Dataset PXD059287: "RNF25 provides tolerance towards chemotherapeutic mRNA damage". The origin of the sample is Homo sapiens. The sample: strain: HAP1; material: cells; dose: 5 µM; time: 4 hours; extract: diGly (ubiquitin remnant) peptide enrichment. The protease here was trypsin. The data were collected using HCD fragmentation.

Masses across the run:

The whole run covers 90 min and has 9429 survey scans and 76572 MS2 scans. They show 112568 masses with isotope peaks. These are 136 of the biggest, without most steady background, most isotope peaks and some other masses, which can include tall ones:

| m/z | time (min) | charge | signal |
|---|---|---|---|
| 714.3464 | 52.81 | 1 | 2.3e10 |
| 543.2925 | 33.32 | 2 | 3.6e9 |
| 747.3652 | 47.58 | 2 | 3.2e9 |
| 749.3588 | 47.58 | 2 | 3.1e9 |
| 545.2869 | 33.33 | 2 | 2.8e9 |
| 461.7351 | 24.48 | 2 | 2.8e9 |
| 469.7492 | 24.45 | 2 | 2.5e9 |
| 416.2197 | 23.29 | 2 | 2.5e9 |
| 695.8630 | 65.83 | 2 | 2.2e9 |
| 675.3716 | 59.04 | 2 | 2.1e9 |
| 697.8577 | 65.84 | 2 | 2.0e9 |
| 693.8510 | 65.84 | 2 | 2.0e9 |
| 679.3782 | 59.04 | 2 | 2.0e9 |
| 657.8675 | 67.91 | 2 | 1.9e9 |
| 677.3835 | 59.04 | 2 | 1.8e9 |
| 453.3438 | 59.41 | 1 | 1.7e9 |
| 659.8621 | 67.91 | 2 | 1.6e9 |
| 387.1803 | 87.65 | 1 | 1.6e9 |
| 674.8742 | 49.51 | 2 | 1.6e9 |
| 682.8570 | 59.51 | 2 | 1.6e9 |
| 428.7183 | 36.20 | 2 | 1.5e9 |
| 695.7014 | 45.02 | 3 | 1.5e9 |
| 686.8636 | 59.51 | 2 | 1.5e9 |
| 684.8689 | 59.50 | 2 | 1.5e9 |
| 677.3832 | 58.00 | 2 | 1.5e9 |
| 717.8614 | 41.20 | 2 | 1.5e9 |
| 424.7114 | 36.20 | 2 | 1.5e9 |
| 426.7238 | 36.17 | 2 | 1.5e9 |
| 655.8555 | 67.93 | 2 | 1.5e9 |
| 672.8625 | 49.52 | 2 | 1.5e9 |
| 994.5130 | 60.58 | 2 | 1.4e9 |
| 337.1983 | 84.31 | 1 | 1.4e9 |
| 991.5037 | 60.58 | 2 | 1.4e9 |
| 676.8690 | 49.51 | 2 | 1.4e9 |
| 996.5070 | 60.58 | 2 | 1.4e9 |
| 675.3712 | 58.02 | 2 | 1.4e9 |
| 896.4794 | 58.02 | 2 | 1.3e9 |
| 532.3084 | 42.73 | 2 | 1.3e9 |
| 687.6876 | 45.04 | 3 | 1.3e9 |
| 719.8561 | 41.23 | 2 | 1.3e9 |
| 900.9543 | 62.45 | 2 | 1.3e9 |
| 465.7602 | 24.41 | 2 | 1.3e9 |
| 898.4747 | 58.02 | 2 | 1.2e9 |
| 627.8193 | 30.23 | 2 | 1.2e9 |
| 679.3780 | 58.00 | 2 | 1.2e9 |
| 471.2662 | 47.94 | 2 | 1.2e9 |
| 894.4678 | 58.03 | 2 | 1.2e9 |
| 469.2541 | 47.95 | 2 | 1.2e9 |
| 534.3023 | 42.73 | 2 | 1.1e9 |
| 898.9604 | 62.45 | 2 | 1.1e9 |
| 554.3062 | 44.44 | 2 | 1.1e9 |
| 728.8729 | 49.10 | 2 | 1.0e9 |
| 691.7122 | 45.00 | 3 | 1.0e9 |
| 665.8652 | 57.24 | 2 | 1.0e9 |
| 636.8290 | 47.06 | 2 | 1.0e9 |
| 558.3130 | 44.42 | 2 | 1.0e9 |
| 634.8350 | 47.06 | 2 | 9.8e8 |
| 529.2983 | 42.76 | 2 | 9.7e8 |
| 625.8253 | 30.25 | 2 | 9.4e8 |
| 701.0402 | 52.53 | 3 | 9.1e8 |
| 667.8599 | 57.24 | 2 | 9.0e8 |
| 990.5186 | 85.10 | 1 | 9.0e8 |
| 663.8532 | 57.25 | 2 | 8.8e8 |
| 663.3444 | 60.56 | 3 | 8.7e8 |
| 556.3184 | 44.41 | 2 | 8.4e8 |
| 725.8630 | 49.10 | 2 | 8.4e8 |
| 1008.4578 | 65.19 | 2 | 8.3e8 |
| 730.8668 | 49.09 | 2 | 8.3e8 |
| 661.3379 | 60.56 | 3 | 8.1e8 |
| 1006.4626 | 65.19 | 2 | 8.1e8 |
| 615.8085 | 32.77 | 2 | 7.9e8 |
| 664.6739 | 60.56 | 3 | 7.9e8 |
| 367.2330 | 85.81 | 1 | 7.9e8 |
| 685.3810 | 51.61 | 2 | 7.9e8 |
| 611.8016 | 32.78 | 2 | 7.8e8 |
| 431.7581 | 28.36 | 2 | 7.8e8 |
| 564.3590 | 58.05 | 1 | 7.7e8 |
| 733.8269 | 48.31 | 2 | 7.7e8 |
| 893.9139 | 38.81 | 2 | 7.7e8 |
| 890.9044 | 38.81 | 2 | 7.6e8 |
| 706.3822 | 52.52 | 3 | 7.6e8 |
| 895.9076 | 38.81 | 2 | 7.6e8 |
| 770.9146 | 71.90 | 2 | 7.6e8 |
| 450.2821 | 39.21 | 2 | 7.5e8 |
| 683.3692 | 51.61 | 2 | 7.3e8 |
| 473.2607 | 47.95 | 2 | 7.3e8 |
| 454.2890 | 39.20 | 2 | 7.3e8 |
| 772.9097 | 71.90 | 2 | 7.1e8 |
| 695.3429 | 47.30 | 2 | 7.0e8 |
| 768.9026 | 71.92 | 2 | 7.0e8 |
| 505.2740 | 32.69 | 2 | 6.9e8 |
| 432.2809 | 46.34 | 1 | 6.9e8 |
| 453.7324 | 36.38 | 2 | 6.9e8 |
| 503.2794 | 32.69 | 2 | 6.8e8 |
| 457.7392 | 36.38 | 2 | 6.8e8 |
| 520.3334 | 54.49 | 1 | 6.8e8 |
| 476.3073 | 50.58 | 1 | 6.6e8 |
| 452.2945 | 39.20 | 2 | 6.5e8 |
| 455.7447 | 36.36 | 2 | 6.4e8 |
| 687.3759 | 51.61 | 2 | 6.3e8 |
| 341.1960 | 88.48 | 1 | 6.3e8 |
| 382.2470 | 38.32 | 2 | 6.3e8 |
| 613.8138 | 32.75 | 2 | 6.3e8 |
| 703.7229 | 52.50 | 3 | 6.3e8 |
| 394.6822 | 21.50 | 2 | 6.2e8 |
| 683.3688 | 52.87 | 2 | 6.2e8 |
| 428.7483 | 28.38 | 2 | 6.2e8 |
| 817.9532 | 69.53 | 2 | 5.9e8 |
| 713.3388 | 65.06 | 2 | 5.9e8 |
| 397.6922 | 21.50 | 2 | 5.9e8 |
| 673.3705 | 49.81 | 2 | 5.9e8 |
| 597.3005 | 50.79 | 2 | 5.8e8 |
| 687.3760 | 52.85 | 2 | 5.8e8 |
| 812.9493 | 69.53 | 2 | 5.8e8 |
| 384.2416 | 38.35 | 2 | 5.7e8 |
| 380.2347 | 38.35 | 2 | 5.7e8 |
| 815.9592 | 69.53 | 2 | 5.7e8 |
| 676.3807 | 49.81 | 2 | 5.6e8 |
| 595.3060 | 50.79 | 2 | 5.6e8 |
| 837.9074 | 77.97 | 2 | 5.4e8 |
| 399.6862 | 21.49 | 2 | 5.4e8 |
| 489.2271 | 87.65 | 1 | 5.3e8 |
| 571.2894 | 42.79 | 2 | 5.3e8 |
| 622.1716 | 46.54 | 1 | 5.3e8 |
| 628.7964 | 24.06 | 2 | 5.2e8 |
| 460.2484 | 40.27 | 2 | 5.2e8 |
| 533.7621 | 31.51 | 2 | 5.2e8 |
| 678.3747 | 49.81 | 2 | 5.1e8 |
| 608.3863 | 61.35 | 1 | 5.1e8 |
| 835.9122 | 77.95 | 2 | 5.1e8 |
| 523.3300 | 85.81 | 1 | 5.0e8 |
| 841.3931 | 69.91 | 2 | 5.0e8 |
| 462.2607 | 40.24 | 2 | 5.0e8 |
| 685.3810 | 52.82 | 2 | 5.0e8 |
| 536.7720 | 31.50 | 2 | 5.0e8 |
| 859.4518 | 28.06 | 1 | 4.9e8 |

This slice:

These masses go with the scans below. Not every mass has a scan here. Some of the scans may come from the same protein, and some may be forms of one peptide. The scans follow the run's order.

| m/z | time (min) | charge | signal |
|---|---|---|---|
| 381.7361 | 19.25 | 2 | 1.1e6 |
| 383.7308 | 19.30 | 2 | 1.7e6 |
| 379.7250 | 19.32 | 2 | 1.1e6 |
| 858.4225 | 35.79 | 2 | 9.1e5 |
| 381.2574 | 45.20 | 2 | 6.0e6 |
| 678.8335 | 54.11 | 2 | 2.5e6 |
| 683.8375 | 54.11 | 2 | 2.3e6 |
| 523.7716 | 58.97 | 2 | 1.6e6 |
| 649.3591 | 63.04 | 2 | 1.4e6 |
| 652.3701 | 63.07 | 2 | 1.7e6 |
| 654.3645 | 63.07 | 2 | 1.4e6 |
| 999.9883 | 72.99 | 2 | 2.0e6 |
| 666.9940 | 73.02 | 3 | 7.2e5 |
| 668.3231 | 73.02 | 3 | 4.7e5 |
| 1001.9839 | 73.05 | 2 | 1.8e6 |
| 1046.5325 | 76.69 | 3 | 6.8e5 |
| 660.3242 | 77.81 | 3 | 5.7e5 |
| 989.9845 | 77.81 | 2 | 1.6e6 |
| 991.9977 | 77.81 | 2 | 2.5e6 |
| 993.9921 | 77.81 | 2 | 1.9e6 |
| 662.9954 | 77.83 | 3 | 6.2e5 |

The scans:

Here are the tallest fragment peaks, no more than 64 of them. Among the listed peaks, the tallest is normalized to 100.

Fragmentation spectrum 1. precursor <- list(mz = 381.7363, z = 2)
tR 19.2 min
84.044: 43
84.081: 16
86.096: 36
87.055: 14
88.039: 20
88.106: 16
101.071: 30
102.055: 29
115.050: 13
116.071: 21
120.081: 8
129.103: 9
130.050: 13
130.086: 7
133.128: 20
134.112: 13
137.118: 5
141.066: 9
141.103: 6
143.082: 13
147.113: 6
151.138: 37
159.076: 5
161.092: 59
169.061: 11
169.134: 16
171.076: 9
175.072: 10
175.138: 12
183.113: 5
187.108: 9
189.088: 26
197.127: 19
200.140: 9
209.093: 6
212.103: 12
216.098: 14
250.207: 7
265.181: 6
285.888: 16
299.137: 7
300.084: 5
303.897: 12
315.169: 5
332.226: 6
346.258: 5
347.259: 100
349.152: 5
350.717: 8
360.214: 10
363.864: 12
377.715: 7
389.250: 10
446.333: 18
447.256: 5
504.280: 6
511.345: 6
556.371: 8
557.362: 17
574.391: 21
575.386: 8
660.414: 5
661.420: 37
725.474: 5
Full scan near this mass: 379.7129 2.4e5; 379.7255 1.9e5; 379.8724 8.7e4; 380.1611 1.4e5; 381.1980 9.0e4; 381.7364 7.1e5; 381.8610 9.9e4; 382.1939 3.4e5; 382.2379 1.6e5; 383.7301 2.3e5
Fragment assignments: 151.138 = y1, 250.207 = y2, 347.259 = y3, 446.333 = y4, 574.391 = y5, 661.420 = y6, 189.088 = b2, 133.128 = y1-H2O, 134.112 = y1-NH3, 557.362 = y5-NH3, 171.076 = b2-H2O, 299.137 = b3-H2O, 161.092 = a2, 315.169 = SQV internal, 84.044 = Q-NH3 immonium, 101.071 = Q immonium
Peptide matches:
* TSQVPVK[Label:2H(4)] - 99%

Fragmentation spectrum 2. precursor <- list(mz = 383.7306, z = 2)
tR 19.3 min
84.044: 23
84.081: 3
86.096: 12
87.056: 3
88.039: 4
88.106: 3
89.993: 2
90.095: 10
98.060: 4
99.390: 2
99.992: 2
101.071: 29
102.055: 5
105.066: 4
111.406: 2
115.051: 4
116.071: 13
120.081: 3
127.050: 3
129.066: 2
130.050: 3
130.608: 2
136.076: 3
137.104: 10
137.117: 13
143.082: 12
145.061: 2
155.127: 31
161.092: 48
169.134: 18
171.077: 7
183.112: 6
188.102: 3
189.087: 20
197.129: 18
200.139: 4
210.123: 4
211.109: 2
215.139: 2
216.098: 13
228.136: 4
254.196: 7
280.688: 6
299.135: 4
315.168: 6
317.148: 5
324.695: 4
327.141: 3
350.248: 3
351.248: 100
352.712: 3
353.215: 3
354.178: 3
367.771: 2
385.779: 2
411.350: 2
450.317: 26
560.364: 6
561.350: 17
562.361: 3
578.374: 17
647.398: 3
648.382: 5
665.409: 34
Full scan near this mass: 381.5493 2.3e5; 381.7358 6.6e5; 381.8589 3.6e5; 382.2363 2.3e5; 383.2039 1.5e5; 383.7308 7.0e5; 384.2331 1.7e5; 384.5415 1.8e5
Relative to scan 1, the neutral mass is about 3.99 Da heavier. Recurring here: scan 1's b2. Moved by the same mass: that scan's y1 to 155.127, y2 to 254.196, y3 to 351.248, y4 to 450.317, y5 to 578.374.
Fragment assignments: 155.127 = y1, 254.196 = y2, 351.248 = y3, 450.317 = y4, 578.374 = y5, 665.409 = y6, 189.087 = b2, 317.148 = b3, 137.117 = y1-H2O, 561.350 = y5-NH3, 647.398 = y6-H2O, 648.382 = y6-NH3, 324.695 = y6-NH3(2+), 171.077 = b2-H2O, 299.135 = b3-H2O, 161.092 = a2, 169.134 = VP-CO internal, 188.102 = SQ-CO internal, 197.129 = VP internal, 200.139 = QV-CO internal, 216.098 = SQ internal, 228.136 = QV internal, 315.168 = SQV internal, 84.044 = Q-NH3 immonium, 101.071 = Q immonium
Peptide matches:
* TSQVPVK[Label:13C(6)15N(2)] - 99%

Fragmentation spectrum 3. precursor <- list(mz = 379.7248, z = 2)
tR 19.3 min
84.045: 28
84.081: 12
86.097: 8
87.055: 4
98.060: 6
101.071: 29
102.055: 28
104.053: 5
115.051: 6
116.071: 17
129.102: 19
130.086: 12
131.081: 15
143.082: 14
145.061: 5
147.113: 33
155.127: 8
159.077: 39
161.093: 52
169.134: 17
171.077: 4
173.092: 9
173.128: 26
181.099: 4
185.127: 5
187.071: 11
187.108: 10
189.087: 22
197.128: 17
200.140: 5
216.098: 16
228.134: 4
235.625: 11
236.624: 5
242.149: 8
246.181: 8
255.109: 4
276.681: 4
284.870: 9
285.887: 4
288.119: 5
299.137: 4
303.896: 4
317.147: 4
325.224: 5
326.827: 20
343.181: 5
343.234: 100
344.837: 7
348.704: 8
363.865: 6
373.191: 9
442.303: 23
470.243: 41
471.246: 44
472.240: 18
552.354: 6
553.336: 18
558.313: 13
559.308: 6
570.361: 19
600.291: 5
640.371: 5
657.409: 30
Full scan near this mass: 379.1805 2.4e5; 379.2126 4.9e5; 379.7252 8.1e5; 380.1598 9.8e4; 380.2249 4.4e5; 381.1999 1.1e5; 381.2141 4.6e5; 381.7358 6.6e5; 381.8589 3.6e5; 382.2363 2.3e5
Relative to scan 1, this peptide measures about 4.02 Da lighter. The peaks in common include that scan's b2. Shifted by that mass: scan 1's y1 to 147.113, y2 to 246.181, y3 to 343.234, y4 to 442.303, y5 to 570.361.
Fragment assignments: 147.113 = y1, 246.181 = y2, 343.234 = y3, 442.303 = y4, 570.361 = y5, 189.087 = b2, 317.147 = b3, 129.102 = y1-H2O, 130.086 = y1-NH3, 325.224 = y3-H2O, 553.336 = y5-NH3, 640.371 = y6-NH3, 171.077 = b2-H2O, 299.137 = b3-H2O, 161.093 = a2, 84.045 = Q-NH3 immonium, 84.081 = K-NH3 immonium, 101.071 = Q immonium
Peptide matches:
* TSQVPVK - 99%

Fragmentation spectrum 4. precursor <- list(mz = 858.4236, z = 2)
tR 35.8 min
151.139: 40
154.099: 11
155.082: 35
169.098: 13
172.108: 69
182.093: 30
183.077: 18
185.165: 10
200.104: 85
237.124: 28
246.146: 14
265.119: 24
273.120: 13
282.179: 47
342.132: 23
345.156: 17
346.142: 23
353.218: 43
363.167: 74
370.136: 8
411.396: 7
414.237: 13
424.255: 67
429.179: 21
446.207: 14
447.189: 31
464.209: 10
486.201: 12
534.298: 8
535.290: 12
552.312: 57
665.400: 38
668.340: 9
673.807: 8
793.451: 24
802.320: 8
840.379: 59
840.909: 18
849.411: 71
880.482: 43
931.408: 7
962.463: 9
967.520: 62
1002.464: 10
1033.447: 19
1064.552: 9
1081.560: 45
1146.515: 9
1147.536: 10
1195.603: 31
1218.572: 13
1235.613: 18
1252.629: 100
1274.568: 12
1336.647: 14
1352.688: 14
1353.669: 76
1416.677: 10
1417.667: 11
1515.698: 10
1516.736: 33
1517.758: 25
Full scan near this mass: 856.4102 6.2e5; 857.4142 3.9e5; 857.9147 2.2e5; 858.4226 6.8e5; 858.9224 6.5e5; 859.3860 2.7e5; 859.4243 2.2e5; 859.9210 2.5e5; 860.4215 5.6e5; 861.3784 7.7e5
Fragment assignments: 151.139 = y1, 282.179 = y2, 353.218 = y3, 424.255 = y4, 552.312 = y5, 665.400 = y6, 793.451 = y7, 880.482 = y8, 967.520 = y9, 1081.560 = y10, 1195.603 = y11, 1252.629 = y12, 1353.669 = y13, 1516.736 = y14, 200.104 = b2, 363.167 = b3, 464.209 = b4, 535.290 = y5-NH3, 1064.552 = y10-NH3, 1235.613 = y12-NH3, 1336.647 = y13-NH3, 668.340 = y13-H2O(2+), 182.093 = b2-H2O, 183.077 = b2-NH3, 345.156 = b3-H2O, 346.142 = b3-NH3, 446.207 = b4-H2O, 447.189 = b4-NH3, 1033.447 = b10-H2O, 1146.515 = b11-H2O, 1274.568 = b12-H2O, 172.108 = a2, 849.411 = parent-H2O(2+), 237.124 = YT-CO internal, 265.119 = YT internal, 273.120 = TGN internal
Peptide matches:
* QAYTGNNSSQIQAAMK[Label:2H(4)] - 99%

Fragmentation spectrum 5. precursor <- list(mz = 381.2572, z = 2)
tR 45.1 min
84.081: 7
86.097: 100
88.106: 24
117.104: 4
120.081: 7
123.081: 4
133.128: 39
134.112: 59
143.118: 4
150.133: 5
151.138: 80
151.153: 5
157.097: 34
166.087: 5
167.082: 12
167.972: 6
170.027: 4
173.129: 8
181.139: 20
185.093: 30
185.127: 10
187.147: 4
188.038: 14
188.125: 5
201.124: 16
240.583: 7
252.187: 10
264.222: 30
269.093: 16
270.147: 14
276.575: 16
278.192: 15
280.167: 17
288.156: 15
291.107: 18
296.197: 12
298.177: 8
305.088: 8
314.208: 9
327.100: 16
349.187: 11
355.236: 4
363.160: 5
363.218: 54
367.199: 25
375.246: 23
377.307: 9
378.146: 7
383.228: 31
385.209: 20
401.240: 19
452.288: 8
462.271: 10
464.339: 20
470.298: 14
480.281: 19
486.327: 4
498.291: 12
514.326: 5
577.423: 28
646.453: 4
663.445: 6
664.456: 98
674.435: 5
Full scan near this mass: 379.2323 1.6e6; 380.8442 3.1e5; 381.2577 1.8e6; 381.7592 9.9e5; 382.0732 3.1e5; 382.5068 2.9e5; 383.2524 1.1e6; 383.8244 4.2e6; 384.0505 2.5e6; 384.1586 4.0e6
Fragment assignments: 151.138 = y1, 264.222 = y2, 377.307 = y3, 201.124 = b2, 288.156 = b3, 385.209 = b4, 498.291 = b5, 133.128 = y1-H2O, 134.112 = y1-NH3, 270.147 = b3-H2O, 367.199 = b4-H2O, 480.281 = b5-H2O, 173.129 = a2, 470.298 = a5, 280.167 = LSP-H2O internal, 298.177 = LSP internal, 86.097 = L/I immonium
Peptide matches:
* SLSPLIK[Label:2H(4)] - 98%

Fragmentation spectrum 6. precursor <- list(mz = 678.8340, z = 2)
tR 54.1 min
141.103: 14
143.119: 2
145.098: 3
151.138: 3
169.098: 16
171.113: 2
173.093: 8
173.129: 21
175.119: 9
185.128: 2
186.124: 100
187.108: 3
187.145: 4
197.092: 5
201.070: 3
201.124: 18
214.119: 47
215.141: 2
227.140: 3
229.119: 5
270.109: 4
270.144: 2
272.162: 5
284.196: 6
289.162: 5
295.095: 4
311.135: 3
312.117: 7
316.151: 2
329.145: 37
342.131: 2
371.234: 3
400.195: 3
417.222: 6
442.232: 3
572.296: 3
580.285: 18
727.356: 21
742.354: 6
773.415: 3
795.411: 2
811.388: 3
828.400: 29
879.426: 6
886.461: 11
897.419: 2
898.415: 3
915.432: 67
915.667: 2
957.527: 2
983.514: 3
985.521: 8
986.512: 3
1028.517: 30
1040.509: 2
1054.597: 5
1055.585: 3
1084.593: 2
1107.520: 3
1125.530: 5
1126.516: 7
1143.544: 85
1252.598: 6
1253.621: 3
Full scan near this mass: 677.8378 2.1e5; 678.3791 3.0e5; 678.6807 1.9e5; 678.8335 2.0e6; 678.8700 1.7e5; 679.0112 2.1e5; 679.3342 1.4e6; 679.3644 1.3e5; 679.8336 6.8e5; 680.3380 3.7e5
Fragment assignments: 175.119 = y1, 289.162 = y2, 417.222 = y3, 580.285 = y4, 727.356 = y5, 828.400 = y6, 915.432 = y7, 1028.517 = y8, 1143.544 = y9, 214.119 = b2, 329.145 = b3, 442.232 = b4, 400.195 = y3-NH3, 897.419 = y7-H2O, 1125.530 = y9-H2O, 1126.516 = y9-NH3, 197.092 = b2-NH3, 311.135 = b3-H2O, 312.117 = b3-NH3, 186.124 = a2, 173.129 = LS-CO internal, 201.124 = LS internal, 229.119 = DL internal, 316.151 = DLS internal
Peptide matches:
* NVDLSTFYQNR - 99%

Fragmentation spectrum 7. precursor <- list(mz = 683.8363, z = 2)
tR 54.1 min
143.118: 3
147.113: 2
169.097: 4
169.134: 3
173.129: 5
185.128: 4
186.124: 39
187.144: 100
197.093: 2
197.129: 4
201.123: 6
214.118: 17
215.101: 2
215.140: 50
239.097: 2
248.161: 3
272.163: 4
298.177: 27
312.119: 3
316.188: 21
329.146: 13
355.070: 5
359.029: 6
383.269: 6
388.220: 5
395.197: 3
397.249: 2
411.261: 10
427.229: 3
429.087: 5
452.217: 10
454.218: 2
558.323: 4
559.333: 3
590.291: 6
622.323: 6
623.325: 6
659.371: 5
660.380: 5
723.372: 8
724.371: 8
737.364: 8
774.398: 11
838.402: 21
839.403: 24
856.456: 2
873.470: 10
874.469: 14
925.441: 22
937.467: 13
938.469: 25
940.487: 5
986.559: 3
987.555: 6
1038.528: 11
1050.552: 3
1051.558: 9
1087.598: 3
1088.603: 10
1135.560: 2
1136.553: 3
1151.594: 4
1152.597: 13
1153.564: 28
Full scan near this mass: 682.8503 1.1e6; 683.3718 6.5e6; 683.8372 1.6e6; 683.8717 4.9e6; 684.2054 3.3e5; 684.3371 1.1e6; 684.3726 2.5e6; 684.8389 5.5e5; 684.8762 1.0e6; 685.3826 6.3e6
Compared with scan 6, the neutral mass is about 10.00 Da heavier. Recurring here: scan 6's b2 and b3. Moved by the same mass: that scan's y1 to 185.128, y3 to 427.229, y4 to 590.291, y5 to 737.364, y6 to 838.402.
Fragment assignments: 185.128 = y1, 427.229 = y3, 590.291 = y4, 737.364 = y5, 838.402 = y6, 925.441 = y7, 1038.528 = y8, 1153.564 = y9, 214.118 = b2, 329.146 = b3, 454.218 = y7-H2O(2+), 1135.560 = y9-H2O, 197.093 = b2-NH3, 312.119 = b3-NH3, 186.124 = a2, 1136.553 = y9-H2O iso1
Peptide matches:
* NVDLSTFYQNR[Label:13C(6)15N(4)] - 99%

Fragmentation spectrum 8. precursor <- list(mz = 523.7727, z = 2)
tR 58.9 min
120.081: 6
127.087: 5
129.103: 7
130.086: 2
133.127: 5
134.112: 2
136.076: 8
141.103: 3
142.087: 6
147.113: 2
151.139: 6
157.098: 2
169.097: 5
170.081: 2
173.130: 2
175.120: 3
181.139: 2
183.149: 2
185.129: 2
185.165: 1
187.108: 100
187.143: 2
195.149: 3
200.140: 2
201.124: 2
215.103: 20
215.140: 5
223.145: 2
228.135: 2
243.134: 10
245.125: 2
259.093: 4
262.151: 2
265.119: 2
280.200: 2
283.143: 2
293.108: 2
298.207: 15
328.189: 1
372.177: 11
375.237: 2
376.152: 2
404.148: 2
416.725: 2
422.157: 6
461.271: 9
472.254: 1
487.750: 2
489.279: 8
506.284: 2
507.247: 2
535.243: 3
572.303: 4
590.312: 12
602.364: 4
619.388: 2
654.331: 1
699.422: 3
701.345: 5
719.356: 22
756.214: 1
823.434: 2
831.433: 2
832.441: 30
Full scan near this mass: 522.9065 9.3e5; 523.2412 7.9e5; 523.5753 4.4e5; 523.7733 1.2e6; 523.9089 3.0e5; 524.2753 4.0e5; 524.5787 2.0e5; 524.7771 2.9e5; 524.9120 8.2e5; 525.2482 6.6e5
Fragment assignments: 151.139 = y1, 298.207 = y2, 461.271 = y3, 590.312 = y4, 719.356 = y5, 832.441 = y6, 416.725 = y6(2+), 215.103 = b2, 328.189 = b3, 133.127 = y1-H2O, 134.112 = y1-NH3, 572.303 = y4-H2O, 701.345 = y5-H2O, 187.108 = a2, 215.140 = IE-CO internal, 243.134 = IE internal, 259.093 = EE internal, 372.177 = IEE internal, 404.148 = EEY-H2O internal, 422.157 = EEY internal, 535.243 = IEEY internal, 120.081 = F immonium, 136.076 = Y immonium
Peptide matches:
* DVIEEYFK[Label:2H(4)] - 99%

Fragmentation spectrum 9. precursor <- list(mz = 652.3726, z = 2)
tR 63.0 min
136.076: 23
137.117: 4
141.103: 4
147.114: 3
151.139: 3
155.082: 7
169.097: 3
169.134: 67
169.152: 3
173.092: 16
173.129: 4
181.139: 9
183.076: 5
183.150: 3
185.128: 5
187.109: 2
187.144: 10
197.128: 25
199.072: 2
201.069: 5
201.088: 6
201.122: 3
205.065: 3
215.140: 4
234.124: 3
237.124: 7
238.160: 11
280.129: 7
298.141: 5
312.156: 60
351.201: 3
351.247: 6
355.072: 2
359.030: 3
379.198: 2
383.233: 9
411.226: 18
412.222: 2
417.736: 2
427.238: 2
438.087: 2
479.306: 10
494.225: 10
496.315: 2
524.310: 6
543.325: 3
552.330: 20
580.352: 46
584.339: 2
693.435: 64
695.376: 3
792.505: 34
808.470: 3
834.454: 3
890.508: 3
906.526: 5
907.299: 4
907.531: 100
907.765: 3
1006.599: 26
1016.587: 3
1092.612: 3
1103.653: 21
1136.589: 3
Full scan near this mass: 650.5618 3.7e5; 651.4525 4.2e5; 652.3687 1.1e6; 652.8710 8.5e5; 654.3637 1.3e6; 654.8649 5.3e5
Fragment assignments: 181.139 = y1, 238.160 = y2, 351.247 = y3, 479.306 = y4, 580.352 = y5, 693.435 = y6, 792.505 = y7, 907.531 = y8, 1006.599 = y9, 1103.653 = y10, 552.330 = y10(2+), 201.088 = b2, 298.141 = b3, 890.508 = y8-NH3, 543.325 = y10-H2O(2+), 183.076 = b2-H2O, 280.129 = b3-H2O, 379.198 = b4-H2O, 494.225 = b5-H2O, 173.092 = a2, 141.103 = AP-CO internal, 169.097 = AP internal, 169.134 = PV-CO internal, 187.144 = LT-CO internal, 197.128 = PV internal, 215.140 = LT internal, 312.156 = PVD internal, 411.226 = PVDV internal, 524.310 = PVDVL internal
Peptide matches:
* EAPVDVLTQIGR[Label:13C(6)] - 99%

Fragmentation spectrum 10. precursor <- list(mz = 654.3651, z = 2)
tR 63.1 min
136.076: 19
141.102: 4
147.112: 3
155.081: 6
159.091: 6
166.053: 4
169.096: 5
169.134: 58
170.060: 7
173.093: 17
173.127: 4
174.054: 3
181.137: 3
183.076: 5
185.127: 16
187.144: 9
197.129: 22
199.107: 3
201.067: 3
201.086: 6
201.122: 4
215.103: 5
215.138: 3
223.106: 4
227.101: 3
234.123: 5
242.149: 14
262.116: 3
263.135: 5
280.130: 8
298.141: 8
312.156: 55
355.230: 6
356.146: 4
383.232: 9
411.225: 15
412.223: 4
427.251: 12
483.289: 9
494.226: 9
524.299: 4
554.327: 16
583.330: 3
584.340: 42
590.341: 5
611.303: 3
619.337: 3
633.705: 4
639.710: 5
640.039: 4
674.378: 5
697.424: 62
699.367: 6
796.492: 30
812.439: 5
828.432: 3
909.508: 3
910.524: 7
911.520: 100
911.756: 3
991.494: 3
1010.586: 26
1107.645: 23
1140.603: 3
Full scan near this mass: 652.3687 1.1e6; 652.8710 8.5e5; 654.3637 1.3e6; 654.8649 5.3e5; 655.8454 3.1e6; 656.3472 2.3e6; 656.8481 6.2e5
Relative to scan 9, the neutral mass is about 3.98 Da heavier. Recurring here: that scan's b2 and b3. Shifted by that mass: that scan's y1 to 185.127, y2 to 242.149, y3 to 355.230, y4 to 483.289, y5 to 584.340.
Fragment assignments: 185.127 = y1, 242.149 = y2, 355.230 = y3, 483.289 = y4, 584.340 = y5, 697.424 = y6, 796.492 = y7, 911.520 = y8, 1010.586 = y9, 1107.645 = y10, 554.327 = y10(2+), 201.086 = b2, 298.141 = b3, 611.303 = b6, 183.076 = b2-H2O, 280.130 = b3-H2O, 494.226 = b5-H2O, 173.093 = a2, 141.102 = AP-CO internal, 169.096 = AP internal, 169.134 = PV-CO internal, 187.144 = LT-CO internal, 197.129 = PV internal, 215.103 = VD internal, 215.138 = LT internal, 312.156 = PVD internal, 411.225 = PVDV internal
Peptide matches:
* EAPVDVLTQIGR[Label:13C(6)15N(4)] - 99%

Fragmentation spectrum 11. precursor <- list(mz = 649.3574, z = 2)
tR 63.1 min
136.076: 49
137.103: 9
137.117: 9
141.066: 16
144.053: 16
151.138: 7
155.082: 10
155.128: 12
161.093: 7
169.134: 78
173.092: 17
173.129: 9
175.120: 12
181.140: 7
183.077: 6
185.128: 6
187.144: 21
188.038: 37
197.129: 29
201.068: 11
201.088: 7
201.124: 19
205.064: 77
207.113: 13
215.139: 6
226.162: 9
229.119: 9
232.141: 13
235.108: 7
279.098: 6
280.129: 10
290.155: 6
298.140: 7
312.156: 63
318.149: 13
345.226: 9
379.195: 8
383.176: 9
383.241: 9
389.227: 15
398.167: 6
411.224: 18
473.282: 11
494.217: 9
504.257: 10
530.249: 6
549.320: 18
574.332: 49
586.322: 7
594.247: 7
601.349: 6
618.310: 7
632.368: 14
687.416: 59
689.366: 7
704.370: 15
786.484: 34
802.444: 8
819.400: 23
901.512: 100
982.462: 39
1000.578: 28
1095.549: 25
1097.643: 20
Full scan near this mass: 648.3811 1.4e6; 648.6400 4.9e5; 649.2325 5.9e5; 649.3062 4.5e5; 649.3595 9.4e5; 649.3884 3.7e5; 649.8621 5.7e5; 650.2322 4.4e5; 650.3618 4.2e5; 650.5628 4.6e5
Against scan 9, this peptide measures about 6.03 Da lighter. The peaks in common include that scan's b2 and b3. Shifted by that mass: that scan's y3 to 345.226, y4 to 473.282, y5 to 574.332, y6 to 687.416, y7 to 786.484.
Fragment assignments: 175.120 = y1, 232.141 = y2, 345.226 = y3, 473.282 = y4, 574.332 = y5, 687.416 = y6, 786.484 = y7, 901.512 = y8, 1000.578 = y9, 1097.643 = y10, 549.320 = y10(2+), 201.088 = b2, 298.140 = b3, 183.077 = b2-H2O, 280.129 = b3-H2O, 379.195 = b4-H2O, 173.092 = a2, 312.156 = PVD internal, 411.224 = PVDV internal
Peptide matches:
* EAPVDVLTQIGR - 99%

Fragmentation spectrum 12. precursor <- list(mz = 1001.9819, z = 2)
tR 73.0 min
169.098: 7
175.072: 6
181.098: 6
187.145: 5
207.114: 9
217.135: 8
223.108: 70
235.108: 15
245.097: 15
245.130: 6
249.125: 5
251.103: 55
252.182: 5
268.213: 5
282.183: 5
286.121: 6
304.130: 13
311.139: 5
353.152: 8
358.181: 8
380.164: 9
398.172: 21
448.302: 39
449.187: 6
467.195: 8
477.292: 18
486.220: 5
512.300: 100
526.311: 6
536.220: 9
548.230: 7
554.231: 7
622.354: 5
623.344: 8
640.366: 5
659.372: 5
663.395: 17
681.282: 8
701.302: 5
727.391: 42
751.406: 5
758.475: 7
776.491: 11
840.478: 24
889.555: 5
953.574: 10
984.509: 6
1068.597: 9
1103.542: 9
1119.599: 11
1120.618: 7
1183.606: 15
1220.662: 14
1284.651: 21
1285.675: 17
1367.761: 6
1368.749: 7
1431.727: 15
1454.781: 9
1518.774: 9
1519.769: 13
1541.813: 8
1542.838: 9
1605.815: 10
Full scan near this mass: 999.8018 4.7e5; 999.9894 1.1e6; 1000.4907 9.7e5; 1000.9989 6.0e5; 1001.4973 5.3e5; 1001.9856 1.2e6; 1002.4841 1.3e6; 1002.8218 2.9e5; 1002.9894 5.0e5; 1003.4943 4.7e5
Fragment assignments: 268.213 = y2, 512.300 = y4, 640.366 = y5, 727.391 = y6, 840.478 = y7, 953.574 = y8, 477.292 = y8(2+), 1068.597 = y9, 1183.606 = y10, 1284.651 = y11, 1431.727 = y12, 1518.774 = y13, 1605.815 = y14, 251.103 = b2, 398.172 = b3, 448.302 = y4-CH4SO, 623.344 = y5-NH3, 663.395 = y6-CH4SO, 1220.662 = y11-CH4SO, 380.164 = b3-H2O, 467.195 = b4-H2O, 554.231 = b5-H2O, 701.302 = b6-H2O, 223.108 = a2, 175.072 = SS internal, 207.114 = FS-CO internal, 235.108 = FS internal, 245.097 = PM[Oxidation] internal, 249.125 = FT internal, 311.139 = YF internal, 358.181 = PM[Oxidation]L internal, 1519.769 = y13 iso1
Peptide matches:
* SYFSSFTDDIISQPM[Oxidation]LK[Label:13C(6)15N(2)] - 99%

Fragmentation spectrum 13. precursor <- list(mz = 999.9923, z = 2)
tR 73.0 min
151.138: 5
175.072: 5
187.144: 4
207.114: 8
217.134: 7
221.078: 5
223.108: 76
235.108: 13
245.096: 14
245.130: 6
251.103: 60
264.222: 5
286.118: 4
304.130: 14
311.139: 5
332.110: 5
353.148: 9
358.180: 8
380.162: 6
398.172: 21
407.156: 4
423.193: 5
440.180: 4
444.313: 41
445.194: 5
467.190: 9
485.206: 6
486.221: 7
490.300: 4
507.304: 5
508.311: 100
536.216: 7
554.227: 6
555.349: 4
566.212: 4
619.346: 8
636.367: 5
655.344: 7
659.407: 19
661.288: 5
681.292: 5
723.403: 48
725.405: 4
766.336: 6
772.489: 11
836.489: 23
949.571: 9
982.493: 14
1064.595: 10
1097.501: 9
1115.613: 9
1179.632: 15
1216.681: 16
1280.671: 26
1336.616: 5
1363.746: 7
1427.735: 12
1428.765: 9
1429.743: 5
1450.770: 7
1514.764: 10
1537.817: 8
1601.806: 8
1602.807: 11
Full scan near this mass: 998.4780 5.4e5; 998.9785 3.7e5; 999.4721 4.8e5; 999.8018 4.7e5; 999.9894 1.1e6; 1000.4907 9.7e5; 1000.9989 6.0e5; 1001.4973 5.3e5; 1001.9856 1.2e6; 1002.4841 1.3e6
Compared with scan 12, this peptide measures about 3.98 Da lighter. Shared peaks include scan 12's b2 and b3. Moved by the same mass: that scan's y4 to 508.311, y6 to 723.403, y7 to 836.489, y9 to 1064.595, y10 to 1179.632.
Fragment assignments: 151.138 = y1, 264.222 = y2, 508.311 = y4, 636.367 = y5, 723.403 = y6, 836.489 = y7, 949.571 = y8, 1064.595 = y9, 1179.632 = y10, 1280.671 = y11, 1427.735 = y12, 1514.764 = y13, 1601.806 = y14, 251.103 = b2, 398.172 = b3, 485.206 = b4, 444.313 = y4-CH4SO, 490.300 = y4-H2O, 619.346 = y5-NH3, 659.407 = y6-CH4SO, 772.489 = y7-CH4SO, 1216.681 = y11-CH4SO, 1363.746 = y12-CH4SO, 1450.770 = y13-CH4SO, 1537.817 = y14-CH4SO, 380.162 = b3-H2O, 467.190 = b4-H2O, 554.227 = b5-H2O, 223.108 = a2, 175.072 = SS internal, 207.114 = FS-CO internal, 235.108 = FS internal, 245.096 = PM[Oxidation] internal, 311.139 = YF internal, 332.110 = TDD internal, 358.180 = PM[Oxidation]L internal, 445.194 = TDDI internal, 1602.807 = y14 iso1
Peptide matches:
* SYFSSFTDDIISQPM[Oxidation]LK[Label:2H(4)] - 99%

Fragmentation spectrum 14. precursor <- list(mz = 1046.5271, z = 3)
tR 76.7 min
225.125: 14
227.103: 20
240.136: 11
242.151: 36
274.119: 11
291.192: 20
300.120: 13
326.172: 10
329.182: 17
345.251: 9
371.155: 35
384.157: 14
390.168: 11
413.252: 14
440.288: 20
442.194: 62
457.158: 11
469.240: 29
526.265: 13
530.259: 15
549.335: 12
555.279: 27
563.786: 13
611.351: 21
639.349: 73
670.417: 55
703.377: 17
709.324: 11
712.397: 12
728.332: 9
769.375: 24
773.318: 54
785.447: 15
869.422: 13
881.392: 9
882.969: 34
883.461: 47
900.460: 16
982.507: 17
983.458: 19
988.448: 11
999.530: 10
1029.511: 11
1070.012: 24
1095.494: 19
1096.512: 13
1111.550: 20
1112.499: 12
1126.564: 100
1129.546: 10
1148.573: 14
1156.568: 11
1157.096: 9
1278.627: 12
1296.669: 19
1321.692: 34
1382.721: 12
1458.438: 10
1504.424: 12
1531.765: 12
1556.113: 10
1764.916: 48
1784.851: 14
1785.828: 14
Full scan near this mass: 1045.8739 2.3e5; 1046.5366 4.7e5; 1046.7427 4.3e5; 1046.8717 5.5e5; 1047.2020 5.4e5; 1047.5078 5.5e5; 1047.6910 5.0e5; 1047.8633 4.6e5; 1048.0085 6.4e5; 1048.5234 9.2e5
Fragment assignments: 345.251 = y3, 670.417 = y6, 785.447 = y7, 900.460 = y8, 1029.511 = y9, 1126.564 = y10, 563.786 = y10(2+), 1296.669 = y12, 1764.916 = y15, 242.151 = b2, 329.182 = b3, 555.279 = y10-NH3(2+), 225.125 = b2-NH3, 326.172 = PDI internal, 413.252 = K[GG]GL internal, 457.158 = PEDD internal, 469.240 = PEK[GG] internal, 526.265 = PEK[GG]G internal, 639.349 = PEK[GG]GL internal
Peptide matches:
* LQSWEETWSLIPEK[GG]GLPEDDPDIVVK - 90%

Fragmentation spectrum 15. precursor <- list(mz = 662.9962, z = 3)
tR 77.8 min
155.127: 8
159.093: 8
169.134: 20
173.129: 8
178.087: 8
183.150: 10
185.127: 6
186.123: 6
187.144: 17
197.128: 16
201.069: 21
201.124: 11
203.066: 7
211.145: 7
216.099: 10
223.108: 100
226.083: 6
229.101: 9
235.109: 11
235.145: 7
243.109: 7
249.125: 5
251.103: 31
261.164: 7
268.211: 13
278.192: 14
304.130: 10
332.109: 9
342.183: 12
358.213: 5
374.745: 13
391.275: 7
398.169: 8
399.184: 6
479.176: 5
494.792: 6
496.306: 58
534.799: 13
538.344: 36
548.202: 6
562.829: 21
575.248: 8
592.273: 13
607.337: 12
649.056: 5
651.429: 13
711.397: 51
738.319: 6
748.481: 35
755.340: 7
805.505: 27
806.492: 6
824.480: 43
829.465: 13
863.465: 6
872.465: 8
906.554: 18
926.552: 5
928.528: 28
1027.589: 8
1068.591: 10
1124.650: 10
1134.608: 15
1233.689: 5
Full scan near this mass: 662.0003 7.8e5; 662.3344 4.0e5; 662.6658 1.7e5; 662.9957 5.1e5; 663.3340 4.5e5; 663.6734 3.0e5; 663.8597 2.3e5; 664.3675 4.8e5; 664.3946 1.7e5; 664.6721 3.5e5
Relative to scan 12, the neutral mass is about 15.98 Da lighter. The peaks in common include scan 12's b2, b3 and y2. Shifted by that mass: that scan's y4 to 496.306, y6 to 711.397, y7 to 824.480.
Fragment assignments: 155.127 = y1, 268.211 = y2, 496.306 = y4, 711.397 = y6, 824.480 = y7, 251.103 = b2, 398.169 = b3, 607.337 = y5-NH3, 223.108 = a2, 332.109 = TDD internal, 342.183 = PML internal, 479.176 = FTDD internal
Peptide matches:
* SYFSSFTDDIISQPMLK[Label:13C(6)15N(2)] - 90%

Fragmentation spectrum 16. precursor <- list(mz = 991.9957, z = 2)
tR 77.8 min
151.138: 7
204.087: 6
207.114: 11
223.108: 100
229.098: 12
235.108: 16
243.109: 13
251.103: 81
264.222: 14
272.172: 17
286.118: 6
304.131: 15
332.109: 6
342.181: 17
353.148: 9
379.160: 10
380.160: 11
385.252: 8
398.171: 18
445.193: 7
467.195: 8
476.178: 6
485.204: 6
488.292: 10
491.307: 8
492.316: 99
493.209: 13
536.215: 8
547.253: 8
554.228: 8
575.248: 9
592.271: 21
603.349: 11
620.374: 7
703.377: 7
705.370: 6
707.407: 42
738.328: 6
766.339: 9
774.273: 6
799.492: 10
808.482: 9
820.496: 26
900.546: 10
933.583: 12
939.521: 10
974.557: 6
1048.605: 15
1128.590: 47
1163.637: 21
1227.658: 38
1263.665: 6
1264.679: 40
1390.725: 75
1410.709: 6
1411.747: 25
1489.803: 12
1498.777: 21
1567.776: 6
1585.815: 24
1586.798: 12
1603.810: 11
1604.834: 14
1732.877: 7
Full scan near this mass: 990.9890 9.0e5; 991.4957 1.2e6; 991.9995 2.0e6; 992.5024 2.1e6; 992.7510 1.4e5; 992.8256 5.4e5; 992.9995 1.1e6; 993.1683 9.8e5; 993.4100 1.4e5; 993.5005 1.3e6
Against scan 13, the neutral mass is about 15.99 Da lighter. The peaks in common include scan 13's b2, b3, b4, y1 and y2. Moved by the same mass: that scan's y4 to 492.316, y5 to 620.374, y6 to 707.407, y7 to 820.496, y8 to 933.583.
Fragment assignments: 151.138 = y1, 264.222 = y2, 492.316 = y4, 620.374 = y5, 707.407 = y6, 820.496 = y7, 933.583 = y8, 1048.605 = y9, 1163.637 = y10, 1264.679 = y11, 1411.747 = y12, 1498.777 = y13, 1585.815 = y14, 1732.877 = y15, 251.103 = b2, 398.171 = b3, 485.204 = b4, 603.349 = y5-NH3, 380.160 = b3-H2O, 467.195 = b4-H2O, 554.228 = b5-H2O, 223.108 = a2, 207.114 = FS-CO internal, 235.108 = FS internal, 332.109 = TDD internal, 445.193 = TDDI internal
Peptide matches:
* SYFSSFTDDIISQPMLK[Label:2H(4)] - 99%

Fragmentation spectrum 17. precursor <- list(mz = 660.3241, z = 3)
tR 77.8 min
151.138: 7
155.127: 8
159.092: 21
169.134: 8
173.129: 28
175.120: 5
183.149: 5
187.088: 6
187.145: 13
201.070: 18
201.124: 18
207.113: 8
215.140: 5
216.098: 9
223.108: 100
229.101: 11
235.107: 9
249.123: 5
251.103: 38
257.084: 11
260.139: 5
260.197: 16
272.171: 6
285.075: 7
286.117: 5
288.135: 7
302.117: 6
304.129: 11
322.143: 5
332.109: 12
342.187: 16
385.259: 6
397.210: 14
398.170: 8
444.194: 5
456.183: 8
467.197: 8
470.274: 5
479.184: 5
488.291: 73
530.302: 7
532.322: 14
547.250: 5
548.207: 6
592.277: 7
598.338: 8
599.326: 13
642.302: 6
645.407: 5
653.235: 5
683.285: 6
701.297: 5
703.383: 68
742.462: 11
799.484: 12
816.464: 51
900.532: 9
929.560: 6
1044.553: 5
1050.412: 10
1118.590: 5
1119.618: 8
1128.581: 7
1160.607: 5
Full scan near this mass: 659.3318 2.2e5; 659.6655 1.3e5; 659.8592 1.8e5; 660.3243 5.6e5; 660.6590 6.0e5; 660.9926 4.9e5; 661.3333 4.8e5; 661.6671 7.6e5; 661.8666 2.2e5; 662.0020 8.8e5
Against scan 16, this peptide measures about 4.03 Da lighter. Recurring here: that scan's b2 and b3. Moved by the same mass: that scan's y2 to 260.197, y4 to 488.291, y6 to 703.383, y7 to 816.464, y8 to 929.560.
Fragment assignments: 260.197 = y2, 488.291 = y4, 703.383 = y6, 816.464 = y7, 929.560 = y8, 251.103 = b2, 398.170 = b3, 1050.412 = b9, 599.326 = y5-NH3, 467.197 = b4-H2O, 701.297 = b6-H2O, 223.108 = a2, 173.129 = IS-CO internal, 201.124 = IS internal, 207.113 = FS-CO internal, 216.098 = SQ internal, 229.101 = PM internal, 235.107 = FS internal, 249.123 = FT internal, 304.129 = FSS-H2O internal, 322.143 = FSS internal, 332.109 = TDD internal, 342.187 = PML internal, 444.194 = SQPM internal
Peptide matches:
* SYFSSFTDDIISQPMLK - 90%

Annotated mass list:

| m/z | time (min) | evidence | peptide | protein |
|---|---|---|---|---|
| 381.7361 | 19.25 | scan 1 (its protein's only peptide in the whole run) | TSQVPVK[Label:2H(4)] | KCTD5 (rests on one peptide) |
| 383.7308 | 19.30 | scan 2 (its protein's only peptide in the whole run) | TSQVPVK[Label:13C(6)15N(2)] | KCTD5 (rests on one peptide) |
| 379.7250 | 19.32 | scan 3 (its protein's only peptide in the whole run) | TSQVPVK | KCTD5 (rests on one peptide) |
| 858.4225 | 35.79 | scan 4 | QAYTGNNSSQIQAAMK[Label:2H(4)] | TOMM70 |
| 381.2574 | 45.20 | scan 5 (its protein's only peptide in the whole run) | SLSPLIK[Label:2H(4)] | HAUS6 (rests on one peptide) |
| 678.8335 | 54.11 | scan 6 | NVDLSTFYQNR | TOMM70 |
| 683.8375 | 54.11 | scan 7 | NVDLSTFYQNR[Label:13C(6)15N(4)] | TOMM70 |
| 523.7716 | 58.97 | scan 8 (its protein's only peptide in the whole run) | DVIEEYFK[Label:2H(4)] | RPS12 (rests on one peptide) |
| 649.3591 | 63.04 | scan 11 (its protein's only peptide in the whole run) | EAPVDVLTQIGR | TMEM109 (rests on one peptide) |
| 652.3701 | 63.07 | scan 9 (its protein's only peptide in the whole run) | EAPVDVLTQIGR[Label:13C(6)] | TMEM109 (rests on one peptide) |
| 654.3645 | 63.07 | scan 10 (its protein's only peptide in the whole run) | EAPVDVLTQIGR[Label:13C(6)15N(4)] | TMEM109 (rests on one peptide) |
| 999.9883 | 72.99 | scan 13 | SYFSSFTDDIISQPM[Oxidation]LK[Label:2H(4)] | TOMM70 |
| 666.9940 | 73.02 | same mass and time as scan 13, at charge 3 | SYFSSFTDDIISQPM[Oxidation]LK[Label:2H(4)] | TOMM70 |
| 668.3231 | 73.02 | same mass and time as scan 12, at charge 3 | SYFSSFTDDIISQPM[Oxidation]LK[Label:13C(6)15N(2)] | TOMM70 |
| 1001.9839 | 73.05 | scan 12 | SYFSSFTDDIISQPM[Oxidation]LK[Label:13C(6)15N(2)] | TOMM70 |
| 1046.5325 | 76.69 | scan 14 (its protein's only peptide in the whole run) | LQSWEETWSLIPEK[GG]GLPEDDPDIVVK | PLEKHH3 (rests on one peptide) |
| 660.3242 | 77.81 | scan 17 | SYFSSFTDDIISQPMLK | TOMM70 |
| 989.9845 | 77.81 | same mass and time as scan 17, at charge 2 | SYFSSFTDDIISQPMLK | TOMM70 |
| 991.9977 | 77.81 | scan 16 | SYFSSFTDDIISQPMLK[Label:2H(4)] | TOMM70 |
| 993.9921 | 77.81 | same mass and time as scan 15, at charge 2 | SYFSSFTDDIISQPMLK[Label:13C(6)15N(2)] | TOMM70 |
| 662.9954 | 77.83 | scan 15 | SYFSSFTDDIISQPMLK[Label:13C(6)15N(2)] | TOMM70 |

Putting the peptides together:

- Scans 4, 6, 7, 12, 13, 15, 16 and 17: 3 peptides of Mitochondrial import receptor subunit TOM70 (TOMM70, O94826). These scans cover residues 149-159, 259-275 and 448-463 of its 608 residues.